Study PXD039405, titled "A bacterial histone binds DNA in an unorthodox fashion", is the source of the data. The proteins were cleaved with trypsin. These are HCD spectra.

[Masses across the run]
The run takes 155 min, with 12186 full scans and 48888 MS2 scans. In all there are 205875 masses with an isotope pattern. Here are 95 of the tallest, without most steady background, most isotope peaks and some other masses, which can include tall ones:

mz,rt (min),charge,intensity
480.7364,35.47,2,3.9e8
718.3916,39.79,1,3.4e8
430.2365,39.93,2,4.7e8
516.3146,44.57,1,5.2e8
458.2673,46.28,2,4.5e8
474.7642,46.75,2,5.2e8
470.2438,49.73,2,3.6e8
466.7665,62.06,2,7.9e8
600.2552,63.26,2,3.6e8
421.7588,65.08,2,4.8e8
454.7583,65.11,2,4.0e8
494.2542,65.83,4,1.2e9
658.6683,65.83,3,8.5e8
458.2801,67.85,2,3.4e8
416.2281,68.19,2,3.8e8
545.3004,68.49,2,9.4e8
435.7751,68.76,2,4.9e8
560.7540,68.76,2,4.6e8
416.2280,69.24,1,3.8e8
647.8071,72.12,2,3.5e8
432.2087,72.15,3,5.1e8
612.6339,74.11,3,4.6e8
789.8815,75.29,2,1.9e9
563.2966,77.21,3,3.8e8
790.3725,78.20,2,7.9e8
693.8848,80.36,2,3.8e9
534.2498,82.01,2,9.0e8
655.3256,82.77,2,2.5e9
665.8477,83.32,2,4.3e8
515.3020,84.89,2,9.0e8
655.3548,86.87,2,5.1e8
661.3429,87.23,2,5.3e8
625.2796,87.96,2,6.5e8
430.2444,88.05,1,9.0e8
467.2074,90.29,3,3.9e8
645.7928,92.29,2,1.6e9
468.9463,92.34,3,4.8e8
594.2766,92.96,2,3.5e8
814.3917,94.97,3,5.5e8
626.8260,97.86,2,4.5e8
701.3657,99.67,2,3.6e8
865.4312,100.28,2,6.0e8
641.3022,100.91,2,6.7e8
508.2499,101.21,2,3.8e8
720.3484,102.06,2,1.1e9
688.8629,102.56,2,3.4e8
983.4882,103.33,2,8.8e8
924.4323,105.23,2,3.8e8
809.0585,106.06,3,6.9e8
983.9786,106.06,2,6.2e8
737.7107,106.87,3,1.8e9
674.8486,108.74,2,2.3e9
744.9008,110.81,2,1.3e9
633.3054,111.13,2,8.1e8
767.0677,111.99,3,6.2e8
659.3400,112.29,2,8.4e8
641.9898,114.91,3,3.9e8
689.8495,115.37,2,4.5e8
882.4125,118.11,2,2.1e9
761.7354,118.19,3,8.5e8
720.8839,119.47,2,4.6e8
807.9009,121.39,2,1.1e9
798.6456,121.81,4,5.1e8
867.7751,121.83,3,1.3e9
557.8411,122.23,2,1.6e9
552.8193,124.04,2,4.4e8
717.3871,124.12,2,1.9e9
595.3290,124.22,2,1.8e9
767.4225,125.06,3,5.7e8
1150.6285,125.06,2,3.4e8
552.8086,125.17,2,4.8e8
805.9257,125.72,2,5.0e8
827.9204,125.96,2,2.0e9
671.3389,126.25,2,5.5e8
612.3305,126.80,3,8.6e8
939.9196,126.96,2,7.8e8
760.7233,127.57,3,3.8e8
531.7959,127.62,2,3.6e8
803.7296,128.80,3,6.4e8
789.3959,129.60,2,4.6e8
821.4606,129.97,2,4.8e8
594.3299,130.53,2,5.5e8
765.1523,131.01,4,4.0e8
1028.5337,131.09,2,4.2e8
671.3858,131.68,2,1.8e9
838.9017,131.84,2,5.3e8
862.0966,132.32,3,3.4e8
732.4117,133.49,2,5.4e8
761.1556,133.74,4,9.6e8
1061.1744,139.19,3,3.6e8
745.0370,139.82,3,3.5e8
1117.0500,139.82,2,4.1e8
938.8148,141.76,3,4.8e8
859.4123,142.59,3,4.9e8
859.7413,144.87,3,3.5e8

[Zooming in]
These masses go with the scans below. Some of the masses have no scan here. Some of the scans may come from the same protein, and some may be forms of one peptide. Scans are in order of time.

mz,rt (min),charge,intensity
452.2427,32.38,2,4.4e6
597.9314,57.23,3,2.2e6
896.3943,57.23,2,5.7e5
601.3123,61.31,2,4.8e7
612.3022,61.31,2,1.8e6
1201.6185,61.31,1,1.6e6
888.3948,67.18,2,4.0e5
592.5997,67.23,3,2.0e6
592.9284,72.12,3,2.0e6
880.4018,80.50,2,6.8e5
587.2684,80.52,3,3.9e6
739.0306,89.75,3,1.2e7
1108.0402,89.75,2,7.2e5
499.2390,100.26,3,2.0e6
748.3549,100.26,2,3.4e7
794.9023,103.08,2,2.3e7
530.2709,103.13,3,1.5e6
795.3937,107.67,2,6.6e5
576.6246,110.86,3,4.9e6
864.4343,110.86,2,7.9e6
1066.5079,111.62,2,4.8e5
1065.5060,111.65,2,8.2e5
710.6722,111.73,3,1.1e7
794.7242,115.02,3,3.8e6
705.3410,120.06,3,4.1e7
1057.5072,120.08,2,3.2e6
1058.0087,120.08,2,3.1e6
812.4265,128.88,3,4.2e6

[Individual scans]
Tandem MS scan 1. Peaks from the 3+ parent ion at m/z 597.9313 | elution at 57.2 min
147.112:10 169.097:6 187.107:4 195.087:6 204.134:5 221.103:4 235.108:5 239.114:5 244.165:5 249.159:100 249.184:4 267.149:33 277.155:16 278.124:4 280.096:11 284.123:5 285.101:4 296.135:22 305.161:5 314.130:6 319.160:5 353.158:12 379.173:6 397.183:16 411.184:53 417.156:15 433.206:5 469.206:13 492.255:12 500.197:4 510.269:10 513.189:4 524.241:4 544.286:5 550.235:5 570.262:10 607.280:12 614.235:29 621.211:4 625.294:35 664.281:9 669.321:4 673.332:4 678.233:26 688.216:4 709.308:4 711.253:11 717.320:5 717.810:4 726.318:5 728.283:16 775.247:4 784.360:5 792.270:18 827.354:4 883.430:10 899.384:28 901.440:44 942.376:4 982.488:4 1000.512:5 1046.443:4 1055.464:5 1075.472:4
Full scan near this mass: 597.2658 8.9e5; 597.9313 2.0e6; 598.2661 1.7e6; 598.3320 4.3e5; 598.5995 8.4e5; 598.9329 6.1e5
Ranking:
1) YITGHTLDVNGGM[Oxidation]HM[Oxidation]N (confident, 99%)
Source protein: 3-oxoacyl-[acyl-carrier-protein] reductase (B9G79_09045, A0A1Z3N8A1)
Assignments:
147.112 10 none
169.097 6 none
187.107 4 none
195.087 6 none
204.134 5 none
221.103 4 none
235.108 5 none
239.114 5 none
244.165 5 none
249.159 100 a2
249.184 4 none
267.149 33 none
277.155 16 b2
278.124 4 internal-TGH-H2O
280.096 11 y2
284.123 5 none
285.101 4 none
296.135 22 internal-TGH
305.161 5 none
314.130 6 none
319.160 5 none
353.158 12 y3-CH4SO
379.173 6 none
397.183 16 internal-TGHT
411.184 53 none
417.156 15 y3
433.206 5 none
469.206 13 none
492.255 12 none
500.197 4 none
510.269 10 none
513.189 4 none
524.241 4 none
544.286 5 none
550.235 5 none
570.262 10 none
607.280 12 none
614.235 29 y6-CH4SO
621.211 4 y5
625.294 35 none
664.281 9 none
669.321 4 none
673.332 4 b6
678.233 26 y6
688.216 4 none
709.308 4 none
711.253 11 none
717.320 5 none
717.810 4 none
726.318 5 none
728.283 16 y7-CH4SO
775.247 4 y7-NH3
784.360 5 none
792.270 18 y7
827.354 4 none
883.430 10 b8-H2O
899.384 28 none
901.440 44 b8
942.376 4 y9-CH4SO
982.488 4 none
1000.512 5 b9
1046.443 4 none
1055.464 5 y10-CH4SO
1075.472 4 none

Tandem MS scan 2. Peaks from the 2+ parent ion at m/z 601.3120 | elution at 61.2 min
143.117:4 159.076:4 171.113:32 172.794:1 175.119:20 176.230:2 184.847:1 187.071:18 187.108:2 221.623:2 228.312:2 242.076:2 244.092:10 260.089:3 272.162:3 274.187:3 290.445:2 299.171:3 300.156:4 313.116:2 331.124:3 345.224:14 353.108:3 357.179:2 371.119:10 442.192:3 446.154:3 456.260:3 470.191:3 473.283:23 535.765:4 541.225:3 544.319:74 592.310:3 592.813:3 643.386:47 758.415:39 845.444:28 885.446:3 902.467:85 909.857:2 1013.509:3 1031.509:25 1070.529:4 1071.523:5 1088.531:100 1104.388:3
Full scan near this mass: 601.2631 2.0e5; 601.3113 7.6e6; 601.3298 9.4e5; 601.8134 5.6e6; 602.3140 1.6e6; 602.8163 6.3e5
Ranking:
1) IGEGSDVAQAVR (confident, 99%)
Source protein: 3-oxoacyl-[acyl-carrier-protein] reductase (B9G79_09045, A0A1Z3N8A1)
Assignments:
143.117 4 a2
159.076 4 internal-GE-CO
171.113 32 b2
172.794 1 none
175.119 20 y1
176.230 2 none
184.847 1 none
187.071 18 internal-GE
187.108 2 none
221.623 2 none
228.312 2 none
242.076 2 internal-GSD-H2O
244.092 10 internal-GEG
260.089 3 internal-GSD
272.162 3 a3
274.187 3 y2
290.445 2 none
299.171 3 internal-VAQ
300.156 4 b3
313.116 2 none
331.124 3 internal-GEGS
345.224 14 y3
353.108 3 none
357.179 2 b4
371.119 10 none
442.192 3 none
446.154 3 none
456.260 3 y4-NH3
470.191 3 none
473.283 23 y4
535.765 4 y11-H2O 2+
541.225 3 b6-H2O
544.319 74 y5
592.310 3 precursor-H2O 2+
592.813 3 precursor-H2O 2+ isotope
643.386 47 y6
758.415 39 y7
845.444 28 y8
885.446 3 y9-NH3
902.467 85 y9
909.857 2 none
1013.509 3 none
1031.509 25 y10
1070.529 4 y11-H2O
1071.523 5 y11-H2O isotope
1088.531 100 y11
1104.388 3 none

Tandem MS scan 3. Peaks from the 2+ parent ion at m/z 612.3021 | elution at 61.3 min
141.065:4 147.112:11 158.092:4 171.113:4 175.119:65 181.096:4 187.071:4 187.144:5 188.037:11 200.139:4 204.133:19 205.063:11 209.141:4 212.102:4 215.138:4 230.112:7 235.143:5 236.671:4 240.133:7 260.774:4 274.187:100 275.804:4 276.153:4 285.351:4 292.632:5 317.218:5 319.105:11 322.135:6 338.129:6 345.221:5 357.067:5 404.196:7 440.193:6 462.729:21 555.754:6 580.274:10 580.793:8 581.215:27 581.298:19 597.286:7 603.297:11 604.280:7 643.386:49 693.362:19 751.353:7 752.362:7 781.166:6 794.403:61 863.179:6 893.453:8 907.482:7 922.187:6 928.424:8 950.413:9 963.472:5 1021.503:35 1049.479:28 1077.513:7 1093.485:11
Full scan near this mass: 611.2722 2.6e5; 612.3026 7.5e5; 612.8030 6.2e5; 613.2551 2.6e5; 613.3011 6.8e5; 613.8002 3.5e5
Relative to scan 2, the neutral mass is about 21.98 Da heavier. The peaks in common include scan 2's b2, y1, y2, y3 and y6. Shifted by that mass: scan 2's b3 to 322.135.
Ranking:
1) IGEGSDVAQAVR, carrying a sodium ion in place of a proton (+21.982 Da) at an undetermined site (fairly confident, 90%)
Source protein: 3-oxoacyl-[acyl-carrier-protein] reductase (B9G79_09045, A0A1Z3N8A1)
Assignments:
141.065 4 none
147.112 11 none
158.092 4 y1-NH3
171.113 4 b2
175.119 65 y1
181.096 4 none
187.071 4 none
187.144 5 none
188.037 11 none
200.139 4 none
204.133 19 none
205.063 11 none
209.141 4 none
212.102 4 none
215.138 4 none
230.112 7 none
235.143 5 none
236.671 4 none
240.133 7 none
260.774 4 none
274.187 100 y2
275.804 4 none
276.153 4 none
285.351 4 none
292.632 5 none
317.218 5 none
319.105 11 none
322.135 6 b3
338.129 6 none
345.221 5 y3
357.067 5 none
404.196 7 none
440.193 6 none
462.729 21 none
555.754 6 y11 2+
580.274 10 none
580.793 8 none
581.215 27 b6
581.298 19 none
597.286 7 none
603.297 11 precursor-H2O 2+
604.280 7 none
643.386 49 y6
693.362 19 none
751.353 7 none
752.362 7 none
781.166 6 none
794.403 61 none
863.179 6 none
893.453 8 none
907.482 7 none
922.187 6 none
928.424 8 none
950.413 9 b10
963.472 5 none
1021.503 35 none
1049.479 28 b11
1077.513 7 none
1093.485 11 y11-NH3

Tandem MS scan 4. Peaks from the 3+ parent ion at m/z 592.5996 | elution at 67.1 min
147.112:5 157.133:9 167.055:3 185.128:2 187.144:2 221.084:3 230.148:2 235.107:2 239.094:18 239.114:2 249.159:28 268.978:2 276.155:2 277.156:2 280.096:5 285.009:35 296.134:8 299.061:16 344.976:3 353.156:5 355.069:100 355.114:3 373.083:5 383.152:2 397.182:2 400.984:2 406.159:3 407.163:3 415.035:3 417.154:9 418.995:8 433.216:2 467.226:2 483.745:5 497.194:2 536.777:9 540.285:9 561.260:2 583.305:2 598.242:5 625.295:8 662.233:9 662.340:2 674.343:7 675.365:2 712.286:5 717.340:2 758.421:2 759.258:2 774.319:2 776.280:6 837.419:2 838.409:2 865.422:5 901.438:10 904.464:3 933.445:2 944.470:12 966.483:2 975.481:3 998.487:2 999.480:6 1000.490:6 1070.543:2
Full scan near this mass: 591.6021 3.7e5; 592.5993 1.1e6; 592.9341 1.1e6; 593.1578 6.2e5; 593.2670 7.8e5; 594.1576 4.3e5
Compared with scan 1, the neutral mass is about 16.00 Da lighter. Shared peaks include scan 1's b2, b8, y2 and y3. Moved by the same mass: that scan's y6 to 662.233, y7 to 776.280.
Ranking:
1) YITGHTLDVNGGMHM[Oxidation]N (fairly confident, 90%)
Source protein: 3-oxoacyl-[acyl-carrier-protein] reductase (B9G79_09045, A0A1Z3N8A1)
Assignments:
147.112 5 none
157.133 9 none
167.055 3 none
185.128 2 none
187.144 2 none
221.084 3 none
230.148 2 none
235.107 2 none
239.094 18 none
239.114 2 none
249.159 28 a2
268.978 2 none
276.155 2 none
277.156 2 b2
280.096 5 y2
285.009 35 none
296.134 8 none
299.061 16 none
344.976 3 none
353.156 5 y3-CH4SO
355.069 100 none
355.114 3 none
373.083 5 none
383.152 2 none
397.182 2 none
400.984 2 none
406.159 3 none
407.163 3 none
415.035 3 none
417.154 9 y3
418.995 8 none
433.216 2 none
467.226 2 none
483.745 5 none
497.194 2 none
536.777 9 none
540.285 9 none
561.260 2 none
583.305 2 none
598.242 5 y6-CH4SO
625.295 8 none
662.233 9 y6
662.340 2 none
674.343 7 none
675.365 2 none
712.286 5 y7-CH4SO
717.340 2 none
758.421 2 none
759.258 2 y7-NH3
774.319 2 none
776.280 6 y7
837.419 2 none
838.409 2 none
865.422 5 none
901.438 10 b8
904.464 3 none
933.445 2 none
944.470 12 none
966.483 2 none
975.481 3 none
998.487 2 none
999.480 6 none
1000.490 6 none
1070.543 2 none

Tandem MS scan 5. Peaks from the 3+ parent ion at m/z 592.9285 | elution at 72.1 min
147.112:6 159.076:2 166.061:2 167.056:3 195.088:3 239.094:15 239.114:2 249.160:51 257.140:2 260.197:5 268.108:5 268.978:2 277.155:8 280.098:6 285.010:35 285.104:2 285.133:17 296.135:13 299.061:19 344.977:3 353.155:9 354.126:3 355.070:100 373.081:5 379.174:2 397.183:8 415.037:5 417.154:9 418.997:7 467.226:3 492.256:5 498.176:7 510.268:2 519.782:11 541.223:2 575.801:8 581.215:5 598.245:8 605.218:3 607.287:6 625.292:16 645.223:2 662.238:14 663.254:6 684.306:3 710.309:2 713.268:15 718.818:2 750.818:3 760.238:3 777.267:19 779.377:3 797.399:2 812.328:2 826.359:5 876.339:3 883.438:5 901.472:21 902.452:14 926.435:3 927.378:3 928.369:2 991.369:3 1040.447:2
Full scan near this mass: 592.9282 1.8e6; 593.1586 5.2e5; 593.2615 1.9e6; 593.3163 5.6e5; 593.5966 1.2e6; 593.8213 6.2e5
Relative to scan 4, this peptide measures about 0.99 Da heavier. The peaks in common include scan 4's b2, y2, y3 and y6. Shifted by that mass: scan 4's y7 to 777.267.
Ranking:
1) YITGHTLDVN[Deamidated]GGMHM[Oxidation]N (confident, 98%)
Source protein: 3-oxoacyl-[acyl-carrier-protein] reductase (B9G79_09045, A0A1Z3N8A1)
Assignments:
147.112 6 none
159.076 2 none
166.061 2 none
167.056 3 none
195.088 3 none
239.094 15 none
239.114 2 none
249.160 51 a2
257.140 2 none
260.197 5 none
268.108 5 none
268.978 2 none
277.155 8 b2
280.098 6 y2
285.010 35 none
285.104 2 none
285.133 17 none
296.135 13 internal-TGH
299.061 19 none
344.977 3 none
353.155 9 y3-CH4SO
354.126 3 none
355.070 100 none
373.081 5 none
379.174 2 none
397.183 8 internal-TGHT
415.037 5 none
417.154 9 y3
418.997 7 none
467.226 3 internal-HTLD
492.256 5 none
498.176 7 none
510.268 2 none
519.782 11 none
541.223 2 y5-CH4SO
575.801 8 none
581.215 5 none
598.245 8 y6-CH4SO
605.218 3 y5
607.287 6 none
625.292 16 none
645.223 2 y6-NH3
662.238 14 y6
663.254 6 y12-NH3 2+
684.306 3 none
710.309 2 none
713.268 15 y7-CH4SO
718.818 2 y14-CH4SO 2+
750.818 3 y14 2+
760.238 3 y7-NH3
777.267 19 y7
779.377 3 none
797.399 2 none
812.328 2 none
826.359 5 none
876.339 3 y8
883.438 5 b8-H2O
901.472 21 none
902.452 14 none
926.435 3 none
927.378 3 none
928.369 2 none
991.369 3 y9
1040.447 2 y10-CH4SO

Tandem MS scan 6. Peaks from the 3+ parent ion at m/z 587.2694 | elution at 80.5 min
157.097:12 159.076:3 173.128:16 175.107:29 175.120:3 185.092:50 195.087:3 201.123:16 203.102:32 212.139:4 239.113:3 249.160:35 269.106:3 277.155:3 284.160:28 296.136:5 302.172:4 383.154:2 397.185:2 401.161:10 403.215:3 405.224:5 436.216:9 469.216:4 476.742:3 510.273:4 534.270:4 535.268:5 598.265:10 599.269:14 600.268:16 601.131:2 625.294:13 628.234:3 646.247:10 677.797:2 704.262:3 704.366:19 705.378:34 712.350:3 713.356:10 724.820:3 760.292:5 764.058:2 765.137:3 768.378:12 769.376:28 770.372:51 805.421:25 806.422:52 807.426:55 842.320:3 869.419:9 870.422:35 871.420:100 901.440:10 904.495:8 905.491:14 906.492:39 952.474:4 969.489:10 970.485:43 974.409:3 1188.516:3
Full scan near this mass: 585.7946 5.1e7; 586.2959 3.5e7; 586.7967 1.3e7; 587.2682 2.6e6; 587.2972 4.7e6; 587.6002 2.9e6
Compared with scan 4, the neutral mass is about 15.99 Da lighter. The peaks in common include scan 4's b2 and b8. Moved by the same mass: that scan's y3 to 401.161, y6 to 646.247, y7 to 760.292.
Ranking:
1) YITGHTLDVNGGMHMN (fairly confident, 90%)
Source protein: 3-oxoacyl-[acyl-carrier-protein] reductase (B9G79_09045, A0A1Z3N8A1)
Assignments:
157.097 12 none
159.076 3 none
173.128 16 none
175.107 29 none
175.120 3 none
185.092 50 none
195.087 3 none
201.123 16 none
203.102 32 none
212.139 4 none
239.113 3 none
249.160 35 a2
269.106 3 none
277.155 3 b2
284.160 28 none
296.136 5 none
302.172 4 none
383.154 2 none
397.185 2 none
401.161 10 y3
403.215 3 none
405.224 5 none
436.216 9 none
469.216 4 none
476.742 3 none
510.273 4 none
534.270 4 none
535.268 5 none
598.265 10 none
599.269 14 none
600.268 16 none
601.131 2 none
625.294 13 none
628.234 3 none
646.247 10 y6
677.797 2 none
704.262 3 none
704.366 19 none
705.378 34 none
712.350 3 none
713.356 10 none
724.820 3 none
760.292 5 y7
764.058 2 none
765.137 3 none
768.378 12 none
769.376 28 none
770.372 51 none
805.421 25 none
806.422 52 none
807.426 55 none
842.320 3 y8-NH3
869.419 9 none
870.422 35 none
871.420 100 none
901.440 10 b8
904.495 8 none
905.491 14 none
906.492 39 none
952.474 4 none
969.489 10 none
970.485 43 none
974.409 3 none
1188.516 3 y11

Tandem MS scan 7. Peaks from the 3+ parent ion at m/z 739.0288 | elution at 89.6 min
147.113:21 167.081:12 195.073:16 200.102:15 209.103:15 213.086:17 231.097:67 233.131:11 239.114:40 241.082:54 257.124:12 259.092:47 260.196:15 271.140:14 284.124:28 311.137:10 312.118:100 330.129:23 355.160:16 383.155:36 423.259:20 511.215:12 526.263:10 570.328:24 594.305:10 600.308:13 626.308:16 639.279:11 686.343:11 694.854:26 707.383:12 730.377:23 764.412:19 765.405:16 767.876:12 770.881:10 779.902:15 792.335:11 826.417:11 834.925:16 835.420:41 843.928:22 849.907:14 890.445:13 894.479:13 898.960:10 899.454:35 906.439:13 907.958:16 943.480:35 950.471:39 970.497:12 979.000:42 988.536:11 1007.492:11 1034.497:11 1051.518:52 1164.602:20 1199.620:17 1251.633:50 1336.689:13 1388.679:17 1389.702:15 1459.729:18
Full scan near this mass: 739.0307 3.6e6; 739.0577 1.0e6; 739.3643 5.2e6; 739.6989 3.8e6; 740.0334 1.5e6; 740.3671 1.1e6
Ranking:
1) EEAAQQVAHSLTGEGHFYIK (confident, 99%)
Source protein: 3-oxoacyl-[acyl-carrier-protein] reductase (B9G79_09045, A0A1Z3N8A1)
Assignments:
147.113 21 y1
167.081 12 none
195.073 16 none
200.102 15 internal-AQ
209.103 15 internal-AH
213.086 17 none
231.097 67 a2
233.131 11 none
239.114 40 none
241.082 54 b2-H2O
257.124 12 internal-QQ
259.092 47 b2
260.196 15 y2
271.140 14 internal-AAQ
284.124 28 none
311.137 10 internal-FY
312.118 100 b3-H2O
330.129 23 b3
355.160 16 none
383.155 36 b4-H2O
423.259 20 y3
511.215 12 b5-H2O
526.263 10 y9 2+
570.328 24 y4
594.305 10 none
600.308 13 none
626.308 16 none
639.279 11 b6-H2O
686.343 11 y12-NH3 2+
694.854 26 y12 2+
707.383 12 y5
730.377 23 none
764.412 19 y6
765.405 16 none
767.876 12 none
770.881 10 none
779.902 15 y14 2+
792.335 11 none
826.417 11 none
834.925 16 y15-H2O 2+
835.420 41 y15-NH3 2+
843.928 22 y15 2+
849.907 14 none
890.445 13 none
894.479 13 none
898.960 10 y16-H2O 2+
899.454 35 y16-NH3 2+
906.439 13 none
907.958 16 y16 2+
943.480 35 y17 2+
950.471 39 y8
970.497 12 none
979.000 42 y18 2+
988.536 11 none
1007.492 11 none
1034.497 11 y9-NH3
1051.518 52 y9
1164.602 20 y10
1199.620 17 none
1251.633 50 y11
1336.689 13 none
1388.679 17 none
1389.702 15 none
1459.729 18 y13

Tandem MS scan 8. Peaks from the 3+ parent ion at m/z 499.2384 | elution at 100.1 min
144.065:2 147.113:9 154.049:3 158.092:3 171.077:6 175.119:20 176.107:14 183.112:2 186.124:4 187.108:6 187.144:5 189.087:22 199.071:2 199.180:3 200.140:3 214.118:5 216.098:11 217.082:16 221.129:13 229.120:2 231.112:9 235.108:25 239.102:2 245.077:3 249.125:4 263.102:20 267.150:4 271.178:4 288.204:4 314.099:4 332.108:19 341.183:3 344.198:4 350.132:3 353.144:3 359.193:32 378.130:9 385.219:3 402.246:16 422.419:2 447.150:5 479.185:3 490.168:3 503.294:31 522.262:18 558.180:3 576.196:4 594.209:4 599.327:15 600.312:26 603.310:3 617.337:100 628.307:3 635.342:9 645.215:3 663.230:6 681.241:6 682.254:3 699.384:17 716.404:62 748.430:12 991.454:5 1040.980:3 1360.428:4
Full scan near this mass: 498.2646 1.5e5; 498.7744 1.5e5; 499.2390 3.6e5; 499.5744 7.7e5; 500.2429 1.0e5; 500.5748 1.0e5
Ranking:
1) SEDFDSVVNTNLR (confident, 99%)
Source protein: 3-oxoacyl-[acyl-carrier-protein] reductase (B9G79_09045, A0A1Z3N8A1)
Assignments:
144.065 2 none
147.113 9 none
154.049 3 none
158.092 3 y1-NH3
171.077 6 none
175.119 20 y1
176.107 14 none
183.112 2 none
186.124 4 internal-VN-CO
187.108 6 internal-SV
187.144 5 none
189.087 22 a2
199.071 2 b2-H2O
199.180 3 none
200.140 3 none
214.118 5 internal-VN
216.098 11 internal-NT
217.082 16 b2
221.129 13 none
229.120 2 none
231.112 9 none
235.108 25 internal-DF-CO
239.102 2 none
245.077 3 internal-ED
249.125 4 none
263.102 20 internal-DF
267.150 4 none
271.178 4 y2-NH3
288.204 4 y2
314.099 4 b3-H2O
332.108 19 b3
341.183 3 none
344.198 4 none
350.132 3 internal-FDS
353.144 3 none
359.193 32 none
378.130 9 internal-DFD
385.219 3 y3-NH3
402.246 16 y3
422.419 2 none
447.150 5 none
479.185 3 none
490.168 3 none
503.294 31 y4
522.262 18 none
558.180 3 none
576.196 4 b5-H2O
594.209 4 b5
599.327 15 y5-H2O
600.312 26 y5-NH3
603.310 3 none
617.337 100 y5
628.307 3 none
635.342 9 none
645.215 3 none
663.230 6 b6-H2O
681.241 6 b6
682.254 3 none
699.384 17 y6-NH3
716.404 62 y6
748.430 12 none
991.454 5 none
1040.980 3 none
1360.428 4 none

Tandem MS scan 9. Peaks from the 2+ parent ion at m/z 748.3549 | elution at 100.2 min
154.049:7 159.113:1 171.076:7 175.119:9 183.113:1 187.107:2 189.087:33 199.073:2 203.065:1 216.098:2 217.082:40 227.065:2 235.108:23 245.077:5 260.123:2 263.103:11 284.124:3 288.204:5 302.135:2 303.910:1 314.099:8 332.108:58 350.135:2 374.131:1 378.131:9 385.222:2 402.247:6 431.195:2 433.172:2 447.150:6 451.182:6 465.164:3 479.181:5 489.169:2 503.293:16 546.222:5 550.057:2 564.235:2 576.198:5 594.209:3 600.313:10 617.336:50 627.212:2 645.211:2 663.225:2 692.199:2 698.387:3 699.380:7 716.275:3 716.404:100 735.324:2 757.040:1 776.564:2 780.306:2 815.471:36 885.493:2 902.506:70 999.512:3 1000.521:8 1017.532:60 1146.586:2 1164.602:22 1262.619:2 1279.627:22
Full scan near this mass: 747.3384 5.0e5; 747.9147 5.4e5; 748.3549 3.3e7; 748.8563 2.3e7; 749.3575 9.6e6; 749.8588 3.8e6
Same neutral mass as scan 8, at another charge and at about the same time. Recurring here: scan 8's b3, b5, y1, y2, y3, y4, y5 and y6.
Ranking:
1) SEDFDSVVNTNLR (confident, 99%)
Source protein: 3-oxoacyl-[acyl-carrier-protein] reductase (B9G79_09045, A0A1Z3N8A1)
Assignments:
154.049 7 none
159.113 1 internal-SV-CO
171.076 7 none
175.119 9 y1
183.113 1 none
187.107 2 internal-SV
189.087 33 a2
199.073 2 b2-H2O
203.065 1 internal-DS
216.098 2 internal-NT
217.082 40 b2
227.065 2 internal-ED-H2O
235.108 23 internal-DF-CO
245.077 5 internal-ED
260.123 2 none
263.103 11 internal-DF
284.124 3 internal-DSV-H2O
288.204 5 y2
302.135 2 internal-DSV
303.910 1 none
314.099 8 b3-H2O
332.108 58 b3
350.135 2 internal-FDS
374.131 1 none
378.131 9 internal-DFD
385.222 2 y3-NH3
402.247 6 y3
431.195 2 none
433.172 2 none
447.150 6 none
451.182 6 a4
465.164 3 internal-DFDS
479.181 5 b4
489.169 2 none
503.293 16 y4
546.222 5 none
550.057 2 none
564.235 2 none
576.198 5 b5-H2O
594.209 3 b5
600.313 10 y5-NH3
617.336 50 y5
627.212 2 none
645.211 2 none
663.225 2 b6-H2O
692.199 2 none
698.387 3 none
699.380 7 y6-NH3
716.275 3 none
716.404 100 y6
735.324 2 none
757.040 1 none
776.564 2 none
780.306 2 b7
815.471 36 y7
885.493 2 none
902.506 70 y8
999.512 3 y9-H2O
1000.521 8 none
1017.532 60 y9
1146.586 2 y10-H2O
1164.602 22 y10
1262.619 2 none
1279.627 22 y11

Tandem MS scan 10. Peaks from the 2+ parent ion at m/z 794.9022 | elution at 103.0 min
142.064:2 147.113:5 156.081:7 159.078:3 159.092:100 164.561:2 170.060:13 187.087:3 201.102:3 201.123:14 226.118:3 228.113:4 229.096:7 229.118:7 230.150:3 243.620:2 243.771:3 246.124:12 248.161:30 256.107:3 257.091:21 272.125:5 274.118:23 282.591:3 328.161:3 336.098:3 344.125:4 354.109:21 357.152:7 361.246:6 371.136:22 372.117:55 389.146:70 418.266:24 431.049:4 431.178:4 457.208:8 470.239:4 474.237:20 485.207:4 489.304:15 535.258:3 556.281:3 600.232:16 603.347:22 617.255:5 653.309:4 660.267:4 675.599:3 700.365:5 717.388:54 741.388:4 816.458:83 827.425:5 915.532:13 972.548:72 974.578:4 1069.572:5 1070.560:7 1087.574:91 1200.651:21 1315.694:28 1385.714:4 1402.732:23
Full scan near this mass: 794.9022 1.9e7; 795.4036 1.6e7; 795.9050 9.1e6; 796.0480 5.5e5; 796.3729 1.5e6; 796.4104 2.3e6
Ranking:
1) WSDIDGVVNNAGITK (confident, 99%)
Source protein: 3-oxoacyl-[acyl-carrier-protein] reductase (B9G79_09045, A0A1Z3N8A1)
Assignments:
142.064 2 none
147.113 5 y1
156.081 7 none
159.078 3 none
159.092 100 imm(W)
164.561 2 none
170.060 13 none
187.087 3 none
201.102 3 none
201.123 14 internal-DI-CO
226.118 3 none
228.113 4 none
229.096 7 none
229.118 7 internal-DI
230.150 3 y2-H2O
243.620 2 none
243.771 3 none
246.124 12 a2
248.161 30 y2
256.107 3 b2-H2O
257.091 21 none
272.125 5 internal-DGV
274.118 23 b2
282.591 3 none
328.161 3 internal-VNN
336.098 3 none
344.125 4 none
354.109 21 none
357.152 7 internal-NNAG
361.246 6 y3
371.136 22 b3-H2O
372.117 55 none
389.146 70 b3
418.266 24 y4
431.049 4 none
431.178 4 internal-SDID
457.208 8 none
470.239 4 none
474.237 20 none
485.207 4 none
489.304 15 y5
535.258 3 none
556.281 3 none
600.232 16 none
603.347 22 y6
617.255 5 b5
653.309 4 none
660.267 4 none
675.599 3 none
700.365 5 y7-NH3
717.388 54 y7
741.388 4 none
816.458 83 y8
827.425 5 none
915.532 13 y9
972.548 72 y10
974.578 4 none
1069.572 5 y11-H2O
1070.560 7 y11-NH3
1087.574 91 y11
1200.651 21 y12
1315.694 28 y13
1385.714 4 none
1402.732 23 y14

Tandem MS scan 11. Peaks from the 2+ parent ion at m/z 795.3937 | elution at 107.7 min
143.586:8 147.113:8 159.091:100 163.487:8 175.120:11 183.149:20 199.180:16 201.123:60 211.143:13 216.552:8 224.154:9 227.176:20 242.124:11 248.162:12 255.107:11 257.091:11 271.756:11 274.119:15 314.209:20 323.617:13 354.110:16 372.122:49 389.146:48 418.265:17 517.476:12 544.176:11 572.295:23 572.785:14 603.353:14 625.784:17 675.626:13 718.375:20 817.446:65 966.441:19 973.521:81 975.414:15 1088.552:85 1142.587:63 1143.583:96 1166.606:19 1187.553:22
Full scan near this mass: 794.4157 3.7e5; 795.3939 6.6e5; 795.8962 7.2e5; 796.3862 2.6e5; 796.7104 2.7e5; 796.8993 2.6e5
Relative to scan 10, this peptide measures about 0.98 Da heavier. Recurring here: that scan's b2, b3, y1, y2, y4 and y6. Shifted by that mass: scan 10's y7 to 718.375, y8 to 817.446, y10 to 973.521, y11 to 1088.552.
Ranking:
1) WSDIDGVVN[Deamidated]NAGITK (fairly confident, 95%)
Source protein: 3-oxoacyl-[acyl-carrier-protein] reductase (B9G79_09045, A0A1Z3N8A1)
Assignments:
143.586 8 none
147.113 8 y1
159.091 100 imm(W)
163.487 8 none
175.120 11 none
183.149 20 none
199.180 16 none
201.123 60 none
211.143 13 none
216.552 8 none
224.154 9 none
227.176 20 none
242.124 11 none
248.162 12 y2
255.107 11 none
257.091 11 none
271.756 11 none
274.119 15 b2
314.209 20 none
323.617 13 none
354.110 16 none
372.122 49 none
389.146 48 b3
418.265 17 y4
517.476 12 none
544.176 11 none
572.295 23 none
572.785 14 none
603.353 14 y6
625.784 17 none
675.626 13 none
718.375 20 y7
817.446 65 y8
966.441 19 none
973.521 81 y10
975.414 15 none
1088.552 85 y11
1142.587 63 none
1143.583 96 none
1166.606 19 none
1187.553 22 none

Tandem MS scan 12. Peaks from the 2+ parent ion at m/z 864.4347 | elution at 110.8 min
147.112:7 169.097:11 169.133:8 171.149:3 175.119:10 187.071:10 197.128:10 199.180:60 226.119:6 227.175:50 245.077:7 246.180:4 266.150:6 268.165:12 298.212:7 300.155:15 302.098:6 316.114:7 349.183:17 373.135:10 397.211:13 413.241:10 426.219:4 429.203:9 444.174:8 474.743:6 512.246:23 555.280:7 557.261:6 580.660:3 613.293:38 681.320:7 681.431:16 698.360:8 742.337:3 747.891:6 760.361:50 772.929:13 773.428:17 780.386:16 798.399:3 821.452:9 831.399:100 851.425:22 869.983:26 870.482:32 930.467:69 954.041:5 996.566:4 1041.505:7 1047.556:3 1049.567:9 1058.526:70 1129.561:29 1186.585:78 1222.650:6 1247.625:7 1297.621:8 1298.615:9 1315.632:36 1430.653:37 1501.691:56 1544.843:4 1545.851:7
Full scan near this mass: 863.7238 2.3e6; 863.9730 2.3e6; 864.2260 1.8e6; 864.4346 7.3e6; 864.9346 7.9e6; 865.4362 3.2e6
Ranking:
1) LLADEGAQVAFTYSSR (confident, 99%)
Source protein: 3-oxoacyl-[acyl-carrier-protein] reductase (B9G79_09045, A0A1Z3N8A1)
Assignments:
147.112 7 none
169.097 11 none
169.133 8 none
171.149 3 none
175.119 10 y1
187.071 10 internal-AD
197.128 10 none
199.180 60 a2
226.119 6 none
227.175 50 b2
245.077 7 internal-DE
246.180 4 none
266.150 6 none
268.165 12 none
298.212 7 b3
300.155 15 internal-LAD
302.098 6 internal-DEG
316.114 7 internal-ADE
349.183 17 y3
373.135 10 internal-ADEG
397.211 13 none
413.241 10 b4
426.219 4 none
429.203 9 none
444.174 8 none
474.743 6 none
512.246 23 y4
555.280 7 none
557.261 6 none
580.660 3 none
613.293 38 y5
681.320 7 none
681.431 16 none
698.360 8 none
742.337 3 none
747.891 6 none
760.361 50 y6
772.929 13 none
773.428 17 none
780.386 16 b8-H2O
798.399 3 b8
821.452 9 none
831.399 100 y7
851.425 22 none
869.983 26 none
870.482 32 none
930.467 69 y8
954.041 5 none
996.566 4 none
1041.505 7 y9-NH3
1047.556 3 none
1049.567 9 none
1058.526 70 y9
1129.561 29 y10
1186.585 78 y11
1222.650 6 none
1247.625 7 none
1297.621 8 y12-H2O
1298.615 9 y12-H2O isotope
1315.632 36 y12
1430.653 37 y13
1501.691 56 y14
1544.843 4 none
1545.851 7 none
Probable co-eluting peptide: VVPGAPASEAVAPVAEVPAPPPPKPEPSMPPAAVVK, charge 4, m/z 863.47; its peaks: y1 147.112, y2 246.180, y7 681.431, b12 1049.567, y12 1222.650, y15 1544.843

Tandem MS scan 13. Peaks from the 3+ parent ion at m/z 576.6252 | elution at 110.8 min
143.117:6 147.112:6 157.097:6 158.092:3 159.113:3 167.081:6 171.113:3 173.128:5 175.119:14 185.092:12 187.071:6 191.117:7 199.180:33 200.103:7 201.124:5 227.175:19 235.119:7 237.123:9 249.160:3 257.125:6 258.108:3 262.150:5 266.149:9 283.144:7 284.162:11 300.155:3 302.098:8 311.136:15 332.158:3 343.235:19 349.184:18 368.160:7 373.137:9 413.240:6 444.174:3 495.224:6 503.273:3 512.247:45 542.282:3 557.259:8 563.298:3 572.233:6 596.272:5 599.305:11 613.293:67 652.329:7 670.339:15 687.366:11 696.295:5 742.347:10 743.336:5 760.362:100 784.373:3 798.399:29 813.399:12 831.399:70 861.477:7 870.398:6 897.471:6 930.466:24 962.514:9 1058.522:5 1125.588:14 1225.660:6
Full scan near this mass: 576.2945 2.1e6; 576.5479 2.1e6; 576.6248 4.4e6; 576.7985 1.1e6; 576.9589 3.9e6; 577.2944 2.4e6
The same neutral mass as scan 12, in a different charge state and at about the same time. Shared peaks include scan 12's y1, y3, y4, y5, y6, y7, y8 and y9.
Ranking:
1) LLADEGAQVAFTYSSR (confident, 99%)
Source protein: 3-oxoacyl-[acyl-carrier-protein] reductase (B9G79_09045, A0A1Z3N8A1)
Assignments:
143.117 6 internal-VA-CO
147.112 6 none
157.097 6 none
158.092 3 y1-NH3
159.113 3 none
167.081 6 none
171.113 3 internal-VA
173.128 5 none
175.119 14 y1
185.092 12 none
187.071 6 internal-AD
191.117 7 none
199.180 33 a2
200.103 7 internal-AQ
201.124 5 none
227.175 19 b2
235.119 7 none
237.123 9 none
249.160 3 none
257.125 6 internal-GAQ
258.108 3 internal-EGA
262.150 5 y2
266.149 9 none
283.144 7 none
284.162 11 none
300.155 3 internal-LAD
302.098 8 internal-DEG
311.136 15 none
332.158 3 y3-NH3
343.235 19 none
349.184 18 y3
368.160 7 none
373.137 9 internal-ADEG
413.240 6 b4
444.174 3 none
495.224 6 y4-NH3
503.273 3 none
512.247 45 y4
542.282 3 b5
557.259 8 none
563.298 3 none
572.233 6 none
596.272 5 y5-NH3
599.305 11 b6
613.293 67 y5
652.329 7 b7-H2O
670.339 15 b7
687.366 11 none
696.295 5 none
742.347 10 y6-H2O
743.336 5 y6-NH3
760.362 100 y6
784.373 3 none
798.399 29 b8
813.399 12 none
831.399 70 y7
861.477 7 none
870.398 6 none
897.471 6 b9
930.466 24 y8
962.514 9 none
1058.522 5 y9
1125.588 14 none
1225.660 6 none

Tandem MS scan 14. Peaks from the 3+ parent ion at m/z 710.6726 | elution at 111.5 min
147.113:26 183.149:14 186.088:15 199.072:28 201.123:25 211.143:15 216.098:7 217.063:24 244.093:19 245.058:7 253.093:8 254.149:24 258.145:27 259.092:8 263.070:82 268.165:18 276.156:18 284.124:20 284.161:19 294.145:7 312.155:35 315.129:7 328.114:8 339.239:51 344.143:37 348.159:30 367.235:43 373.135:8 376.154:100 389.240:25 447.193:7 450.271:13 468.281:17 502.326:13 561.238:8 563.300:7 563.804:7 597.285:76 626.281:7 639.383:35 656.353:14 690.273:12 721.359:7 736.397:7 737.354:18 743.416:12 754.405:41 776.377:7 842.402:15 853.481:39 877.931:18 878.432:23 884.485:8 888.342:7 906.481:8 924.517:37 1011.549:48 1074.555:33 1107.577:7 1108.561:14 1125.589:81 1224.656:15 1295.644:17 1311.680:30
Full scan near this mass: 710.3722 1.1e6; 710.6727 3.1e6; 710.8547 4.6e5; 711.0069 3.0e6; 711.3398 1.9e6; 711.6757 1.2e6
Ranking:
1) M[Oxidation]DIANEESVNSAVDHILEK (confident, 99%)
Source protein: 3-oxoacyl-[acyl-carrier-protein] reductase (B9G79_09045, A0A1Z3N8A1)
Assignments:
147.113 26 y1
183.149 14 none
186.088 15 internal-AN
199.072 28 b2-CH4SO
201.123 25 none
211.143 15 none
216.098 7 internal-NE-CO
217.063 24 none
244.093 19 internal-NE
245.058 7 b2-H2O
253.093 8 internal-DH
254.149 24 none
258.145 27 y2-H2O
259.092 8 internal-EE
263.070 82 b2
268.165 18 none
276.156 18 y2
284.124 20 none
284.161 19 none
294.145 7 none
312.155 35 b3-CH4SO
315.129 7 internal-ANE
328.114 8 none
339.239 51 none
344.143 37 none
348.159 30 a3
367.235 43 none
373.135 8 internal-NEE
376.154 100 b3
389.240 25 y3
447.193 7 b4
450.271 13 none
468.281 17 none
502.326 13 y4
561.238 8 b5
563.300 7 y10 2+
563.804 7 y10 2+ isotope
597.285 76 none
626.281 7 b6-CH4SO
639.383 35 y5
656.353 14 y12 2+
690.273 12 b6
721.359 7 none
736.397 7 y6-H2O
737.354 18 none
743.416 12 none
754.405 41 y6
776.377 7 y14-H2O 2+
842.402 15 none
853.481 39 y7
877.931 18 y16 2+
878.432 23 y16 2+ isotope
884.485 8 none
888.342 7 b8-H2O
906.481 8 none
924.517 37 y8
1011.549 48 y9
1074.555 33 none
1107.577 7 y10-H2O
1108.561 14 y10-NH3
1125.589 81 y10
1224.656 15 y11
1295.644 17 none
1311.680 30 y12

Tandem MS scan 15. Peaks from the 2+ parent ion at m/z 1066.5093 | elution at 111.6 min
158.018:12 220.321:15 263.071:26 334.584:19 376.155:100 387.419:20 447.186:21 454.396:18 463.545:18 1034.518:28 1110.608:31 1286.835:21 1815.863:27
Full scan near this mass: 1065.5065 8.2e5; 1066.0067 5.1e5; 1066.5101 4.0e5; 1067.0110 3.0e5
Ranking:
1) M[Oxidation]DIANEESVNSAVDHILEK selected as M+2 (tentative, 60%)
Source protein: 3-oxoacyl-[acyl-carrier-protein] reductase (B9G79_09045, A0A1Z3N8A1), if the peptide is right
Assignments:
158.018 12 none
220.321 15 none
263.071 26 b2
334.584 19 none
376.155 100 b3
387.419 20 none
447.186 21 b4
454.396 18 none
463.545 18 none
1034.518 28 none
1110.608 31 none
1286.835 21 none
1815.863 27 none

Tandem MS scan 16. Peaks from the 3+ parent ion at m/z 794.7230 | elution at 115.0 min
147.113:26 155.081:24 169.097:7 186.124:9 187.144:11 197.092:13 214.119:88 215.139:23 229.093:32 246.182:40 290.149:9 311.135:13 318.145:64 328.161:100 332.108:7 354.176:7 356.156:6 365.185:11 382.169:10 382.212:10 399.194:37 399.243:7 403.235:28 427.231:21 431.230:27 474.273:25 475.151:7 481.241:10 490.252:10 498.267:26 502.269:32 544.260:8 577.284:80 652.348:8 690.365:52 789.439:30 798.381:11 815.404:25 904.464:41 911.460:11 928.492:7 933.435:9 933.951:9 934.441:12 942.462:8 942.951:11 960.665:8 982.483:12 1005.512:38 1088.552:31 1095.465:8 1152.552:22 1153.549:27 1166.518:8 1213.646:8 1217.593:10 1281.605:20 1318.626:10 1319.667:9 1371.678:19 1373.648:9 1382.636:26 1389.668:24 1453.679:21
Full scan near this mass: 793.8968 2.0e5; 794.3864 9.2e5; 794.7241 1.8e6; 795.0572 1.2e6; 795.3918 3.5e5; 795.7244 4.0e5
Ranking:
1) VNNVAPGYIATEM[Oxidation]TDVLSEDVK selected as M+1 (confident, 99%)
Source protein: 3-oxoacyl-[acyl-carrier-protein] reductase (B9G79_09045, A0A1Z3N8A1)
Assignments:
147.113 26 y1
155.081 24 internal-PG
169.097 7 internal-AP
186.124 9 a2
187.144 11 none
197.092 13 b2-NH3
214.119 88 b2
215.139 23 none
229.093 32 internal-NN
246.182 40 y2
290.149 9 none
311.135 13 b3-NH3
318.145 64 internal-PGY
328.161 100 b3
332.108 7 internal-SED
354.176 7 none
356.156 6 none
365.185 11 none
382.169 10 none
382.212 10 internal-NVAP
399.194 37 none
399.243 7 none
403.235 28 none
427.231 21 b4
431.230 27 internal-PGYI
474.273 25 none
475.151 7 none
481.241 10 b5-NH3
490.252 10 y4
498.267 26 b5
502.269 32 internal-PGYIA
544.260 8 none
577.284 80 y5
652.348 8 b7
690.365 52 y6
789.439 30 y7
798.381 11 b8-NH3
815.404 25 b8
904.464 41 y8
911.460 11 b9-NH3
928.492 7 b9
933.435 9 y17-H2O 2+
933.951 9 y17-NH3 2+
934.441 12 none
942.462 8 y17 2+
942.951 11 none
960.665 8 none
982.483 12 none
1005.512 38 y9
1088.552 31 y10-CH4SO
1095.465 8 none
1152.552 22 y10
1153.549 27 y10 isotope
1166.518 8 none
1213.646 8 none
1217.593 10 y11-CH4SO
1281.605 20 y11
1318.626 10 none
1319.667 9 none
1371.678 19 none
1373.648 9 none
1382.636 26 y12
1389.668 24 y13-CH4SO
1453.679 21 y13

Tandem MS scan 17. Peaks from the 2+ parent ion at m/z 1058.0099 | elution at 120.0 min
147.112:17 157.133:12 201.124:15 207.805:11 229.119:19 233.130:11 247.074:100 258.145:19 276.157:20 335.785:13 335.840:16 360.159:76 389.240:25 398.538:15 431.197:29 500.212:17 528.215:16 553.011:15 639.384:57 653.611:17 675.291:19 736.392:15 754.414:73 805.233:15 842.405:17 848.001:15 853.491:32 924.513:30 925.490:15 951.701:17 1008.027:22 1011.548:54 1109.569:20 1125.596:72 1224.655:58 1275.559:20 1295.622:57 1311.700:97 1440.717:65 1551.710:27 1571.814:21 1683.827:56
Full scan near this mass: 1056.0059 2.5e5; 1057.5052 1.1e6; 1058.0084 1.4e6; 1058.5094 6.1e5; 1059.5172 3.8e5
Ranking:
1) MDIANEESVNSAVDHILEK selected as M+1 (confident, 99%)
Source protein: 3-oxoacyl-[acyl-carrier-protein] reductase (B9G79_09045, A0A1Z3N8A1)
Assignments:
147.112 17 y1
157.133 12 none
201.124 15 internal-DI-CO
207.805 11 none
229.119 19 internal-DI
233.130 11 none
247.074 100 b2
258.145 19 y2-H2O
276.157 20 y2
335.785 13 none
335.840 16 none
360.159 76 b3
389.240 25 y3
398.538 15 none
431.197 29 b4
500.212 17 none
528.215 16 b5-NH3
553.011 15 none
639.384 57 y5
653.611 17 none
675.291 19 none
736.392 15 y6-H2O
754.414 73 y6
805.233 15 none
842.405 17 y15 2+
848.001 15 none
853.491 32 y7
924.513 30 y8
925.490 15 none
951.701 17 none
1008.027 22 none
1011.548 54 y9
1109.569 20 none
1125.596 72 y10
1224.655 58 y11
1275.559 20 none
1295.622 57 none
1311.700 97 y12
1440.717 65 y13
1551.710 27 none
1571.814 21 none
1683.827 56 y15

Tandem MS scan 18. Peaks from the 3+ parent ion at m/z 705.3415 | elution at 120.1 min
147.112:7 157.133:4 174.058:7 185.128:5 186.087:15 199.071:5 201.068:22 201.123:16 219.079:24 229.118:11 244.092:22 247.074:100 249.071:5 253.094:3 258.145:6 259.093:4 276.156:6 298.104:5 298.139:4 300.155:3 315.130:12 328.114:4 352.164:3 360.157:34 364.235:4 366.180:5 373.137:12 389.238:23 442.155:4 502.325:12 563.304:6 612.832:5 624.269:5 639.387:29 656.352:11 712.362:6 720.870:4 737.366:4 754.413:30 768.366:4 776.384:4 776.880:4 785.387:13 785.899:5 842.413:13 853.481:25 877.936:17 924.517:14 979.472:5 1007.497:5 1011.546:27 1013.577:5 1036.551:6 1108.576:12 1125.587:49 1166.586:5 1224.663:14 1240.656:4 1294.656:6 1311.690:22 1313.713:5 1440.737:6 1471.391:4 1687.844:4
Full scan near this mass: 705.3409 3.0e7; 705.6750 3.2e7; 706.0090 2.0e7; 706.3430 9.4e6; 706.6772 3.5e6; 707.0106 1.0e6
Against scan 14, this peptide measures about 15.99 Da lighter. Shared peaks include that scan's y8, y9, y10, y10 2+, y11, y12, y12 2+ and y16 2+. Shifted by that mass: that scan's b2 to 247.074, b3 to 360.157.
Ranking:
1) MDIANEESVNSAVDHILEK (confident, 99%)
Source protein: 3-oxoacyl-[acyl-carrier-protein] reductase (B9G79_09045, A0A1Z3N8A1)
Assignments:
147.112 7 y1
157.133 4 internal-IA-CO
174.058 7 none
185.128 5 internal-IA
186.087 15 internal-AN
199.071 5 none
201.068 22 none
201.123 16 internal-DI-CO
219.079 24 a2
229.118 11 internal-DI
244.092 22 internal-NE
247.074 100 b2
249.071 5 none
253.094 3 internal-DH
258.145 6 y2-H2O
259.093 4 internal-EE
276.156 6 y2
298.104 5 none
298.139 4 none
300.155 3 internal-DIA
315.130 12 internal-ANE
328.114 4 none
352.164 3 internal-VDH
360.157 34 b3
364.235 4 internal-HIL
366.180 5 internal-DHI
373.137 12 internal-NEE
389.238 23 y3
442.155 4 none
502.325 12 y4
563.304 6 y10 2+
612.832 5 y11 2+
624.269 5 none
639.387 29 y5
656.352 11 y12 2+
712.362 6 y13-NH3 2+
720.870 4 y13 2+
737.366 4 none
754.413 30 y6
768.366 4 none
776.384 4 y14-H2O 2+
776.880 4 y14-NH3 2+
785.387 13 y14 2+
785.899 5 none
842.413 13 y15 2+
853.481 25 y7
877.936 17 y16 2+
924.517 14 y8
979.472 5 none
1007.497 5 none
1011.546 27 y9
1013.577 5 none
1036.551 6 none
1108.576 12 y10-NH3
1125.587 49 y10
1166.586 5 none
1224.663 14 y11
1240.656 4 none
1294.656 6 y12-NH3
1311.690 22 y12
1313.713 5 none
1440.737 6 y13
1471.391 4 none
1687.844 4 none

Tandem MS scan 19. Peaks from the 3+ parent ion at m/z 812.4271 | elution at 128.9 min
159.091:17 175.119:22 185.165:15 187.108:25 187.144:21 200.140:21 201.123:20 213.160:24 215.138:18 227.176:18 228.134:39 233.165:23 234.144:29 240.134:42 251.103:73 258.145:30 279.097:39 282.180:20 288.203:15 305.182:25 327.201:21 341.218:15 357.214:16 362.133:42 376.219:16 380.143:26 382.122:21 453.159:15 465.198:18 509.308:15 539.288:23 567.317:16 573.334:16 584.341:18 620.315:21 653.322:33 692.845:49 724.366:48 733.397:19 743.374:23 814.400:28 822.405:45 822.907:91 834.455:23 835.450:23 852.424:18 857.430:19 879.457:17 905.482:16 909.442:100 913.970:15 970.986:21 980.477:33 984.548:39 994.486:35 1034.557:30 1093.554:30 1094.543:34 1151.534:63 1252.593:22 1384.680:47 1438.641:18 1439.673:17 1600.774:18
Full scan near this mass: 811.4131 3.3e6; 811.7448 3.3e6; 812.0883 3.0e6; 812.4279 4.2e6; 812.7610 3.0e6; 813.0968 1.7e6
Ranking:
1) GSIVNIVSIIGETGNAGQANYAASK selected as M+1 (confident, 99%)
Source protein: 3-oxoacyl-[acyl-carrier-protein] reductase (B9G79_09045, A0A1Z3N8A1)
Assignments:
159.091 17 none
175.119 22 none
185.165 15 none
187.108 25 none
187.144 21 none
200.140 21 none
201.123 20 none
213.160 24 none
215.138 18 none
227.176 18 none
228.134 39 none
233.165 23 none
234.144 29 y2
240.134 42 b3-H2O
251.103 73 none
258.145 30 b3
279.097 39 none
282.180 20 none
288.203 15 none
305.182 25 y3
327.201 21 internal-IVN
341.218 15 none
357.214 16 b4
362.133 42 none
376.219 16 y4
380.143 26 none
382.122 21 none
453.159 15 none
465.198 18 none
509.308 15 none
539.288 23 y5
567.317 16 b6-NH3
573.334 16 none
584.341 18 b6
620.315 21 none
653.322 33 y6
692.845 49 none
724.366 48 y7
733.397 19 none
743.374 23 none
814.400 28 none
822.405 45 none
822.907 91 none
834.455 23 none
835.450 23 none
852.424 18 y8
857.430 19 none
879.457 17 none
905.482 16 none
909.442 100 y9
913.970 15 none
970.986 21 none
980.477 33 y10
984.548 39 none
994.486 35 none
1034.557 30 none
1093.554 30 none
1094.543 34 none
1151.534 63 y12
1252.593 22 y13
1384.680 47 none
1438.641 18 y15
1439.673 17 none
1600.774 18 none

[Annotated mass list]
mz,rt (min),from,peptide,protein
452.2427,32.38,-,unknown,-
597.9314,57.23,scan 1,YITGHTLDVNGGM[Oxidation]HM[Oxidation]N,3-oxoacyl-[acyl-carrier-protein] reductase (A0A1Z3N8A1)
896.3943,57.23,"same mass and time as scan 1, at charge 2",YITGHTLDVNGGM[Oxidation]HM[Oxidation]N,3-oxoacyl-[acyl-carrier-protein] reductase (A0A1Z3N8A1)
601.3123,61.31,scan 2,IGEGSDVAQAVR,3-oxoacyl-[acyl-carrier-protein] reductase (A0A1Z3N8A1)
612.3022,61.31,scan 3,"IGEGSDVAQAVR plus a sodium ion in place of a proton (+21.982 Da), site not determined",3-oxoacyl-[acyl-carrier-protein] reductase (A0A1Z3N8A1)
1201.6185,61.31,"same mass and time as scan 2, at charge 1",IGEGSDVAQAVR,3-oxoacyl-[acyl-carrier-protein] reductase (A0A1Z3N8A1)
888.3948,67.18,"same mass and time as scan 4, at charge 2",YITGHTLDVNGGMHM[Oxidation]N,3-oxoacyl-[acyl-carrier-protein] reductase (A0A1Z3N8A1)
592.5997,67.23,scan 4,YITGHTLDVNGGMHM[Oxidation]N,3-oxoacyl-[acyl-carrier-protein] reductase (A0A1Z3N8A1)
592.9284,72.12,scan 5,YITGHTLDVN[Deamidated]GGMHM[Oxidation]N,3-oxoacyl-[acyl-carrier-protein] reductase (A0A1Z3N8A1)
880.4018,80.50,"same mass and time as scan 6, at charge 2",YITGHTLDVNGGMHMN,3-oxoacyl-[acyl-carrier-protein] reductase (A0A1Z3N8A1)
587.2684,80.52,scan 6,YITGHTLDVNGGMHMN,3-oxoacyl-[acyl-carrier-protein] reductase (A0A1Z3N8A1)
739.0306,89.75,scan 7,EEAAQQVAHSLTGEGHFYIK,3-oxoacyl-[acyl-carrier-protein] reductase (A0A1Z3N8A1)
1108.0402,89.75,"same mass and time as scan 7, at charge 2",EEAAQQVAHSLTGEGHFYIK,3-oxoacyl-[acyl-carrier-protein] reductase (A0A1Z3N8A1)
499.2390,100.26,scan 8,SEDFDSVVNTNLR,3-oxoacyl-[acyl-carrier-protein] reductase (A0A1Z3N8A1)
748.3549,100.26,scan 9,SEDFDSVVNTNLR,3-oxoacyl-[acyl-carrier-protein] reductase (A0A1Z3N8A1)
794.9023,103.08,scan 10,WSDIDGVVNNAGITK,3-oxoacyl-[acyl-carrier-protein] reductase (A0A1Z3N8A1)
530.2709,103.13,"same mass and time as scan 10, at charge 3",WSDIDGVVNNAGITK,3-oxoacyl-[acyl-carrier-protein] reductase (A0A1Z3N8A1)
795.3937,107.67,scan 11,WSDIDGVVN[Deamidated]NAGITK,3-oxoacyl-[acyl-carrier-protein] reductase (A0A1Z3N8A1)
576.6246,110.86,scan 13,LLADEGAQVAFTYSSR,3-oxoacyl-[acyl-carrier-protein] reductase (A0A1Z3N8A1)
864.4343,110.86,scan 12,LLADEGAQVAFTYSSR,3-oxoacyl-[acyl-carrier-protein] reductase (A0A1Z3N8A1)
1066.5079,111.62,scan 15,M[Oxidation]DIANEESVNSAVDHILEK selected as M+2 (uncertain),"3-oxoacyl-[acyl-carrier-protein] reductase (A0A1Z3N8A1), if the peptide is right"
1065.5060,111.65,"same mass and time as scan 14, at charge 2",M[Oxidation]DIANEESVNSAVDHILEK,3-oxoacyl-[acyl-carrier-protein] reductase (A0A1Z3N8A1)
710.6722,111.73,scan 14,M[Oxidation]DIANEESVNSAVDHILEK,3-oxoacyl-[acyl-carrier-protein] reductase (A0A1Z3N8A1)
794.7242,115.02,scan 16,VNNVAPGYIATEM[Oxidation]TDVLSEDVK selected as M+1,3-oxoacyl-[acyl-carrier-protein] reductase (A0A1Z3N8A1)
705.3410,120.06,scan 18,MDIANEESVNSAVDHILEK,3-oxoacyl-[acyl-carrier-protein] reductase (A0A1Z3N8A1)
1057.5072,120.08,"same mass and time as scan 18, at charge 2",MDIANEESVNSAVDHILEK,3-oxoacyl-[acyl-carrier-protein] reductase (A0A1Z3N8A1)
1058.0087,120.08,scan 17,MDIANEESVNSAVDHILEK selected as M+1,3-oxoacyl-[acyl-carrier-protein] reductase (A0A1Z3N8A1)
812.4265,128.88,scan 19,GSIVNIVSIIGETGNAGQANYAASK selected as M+1,3-oxoacyl-[acyl-carrier-protein] reductase (A0A1Z3N8A1)

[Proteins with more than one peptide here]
- Scans 1, 2, 3, 4, 5, 6, 7, 8, 9, 10, 11, 12, 13, 14, 16, 17, 18 and 19: 9 peptides of 3-oxoacyl-[acyl-carrier-protein] reductase (B9G79_09045, A0A1Z3N8A1). These scans cover residues 27-96, 105-117, 136-160, 181-202, 214-225 and 234-249 of its 249 residues. Scan 15 may belong here too.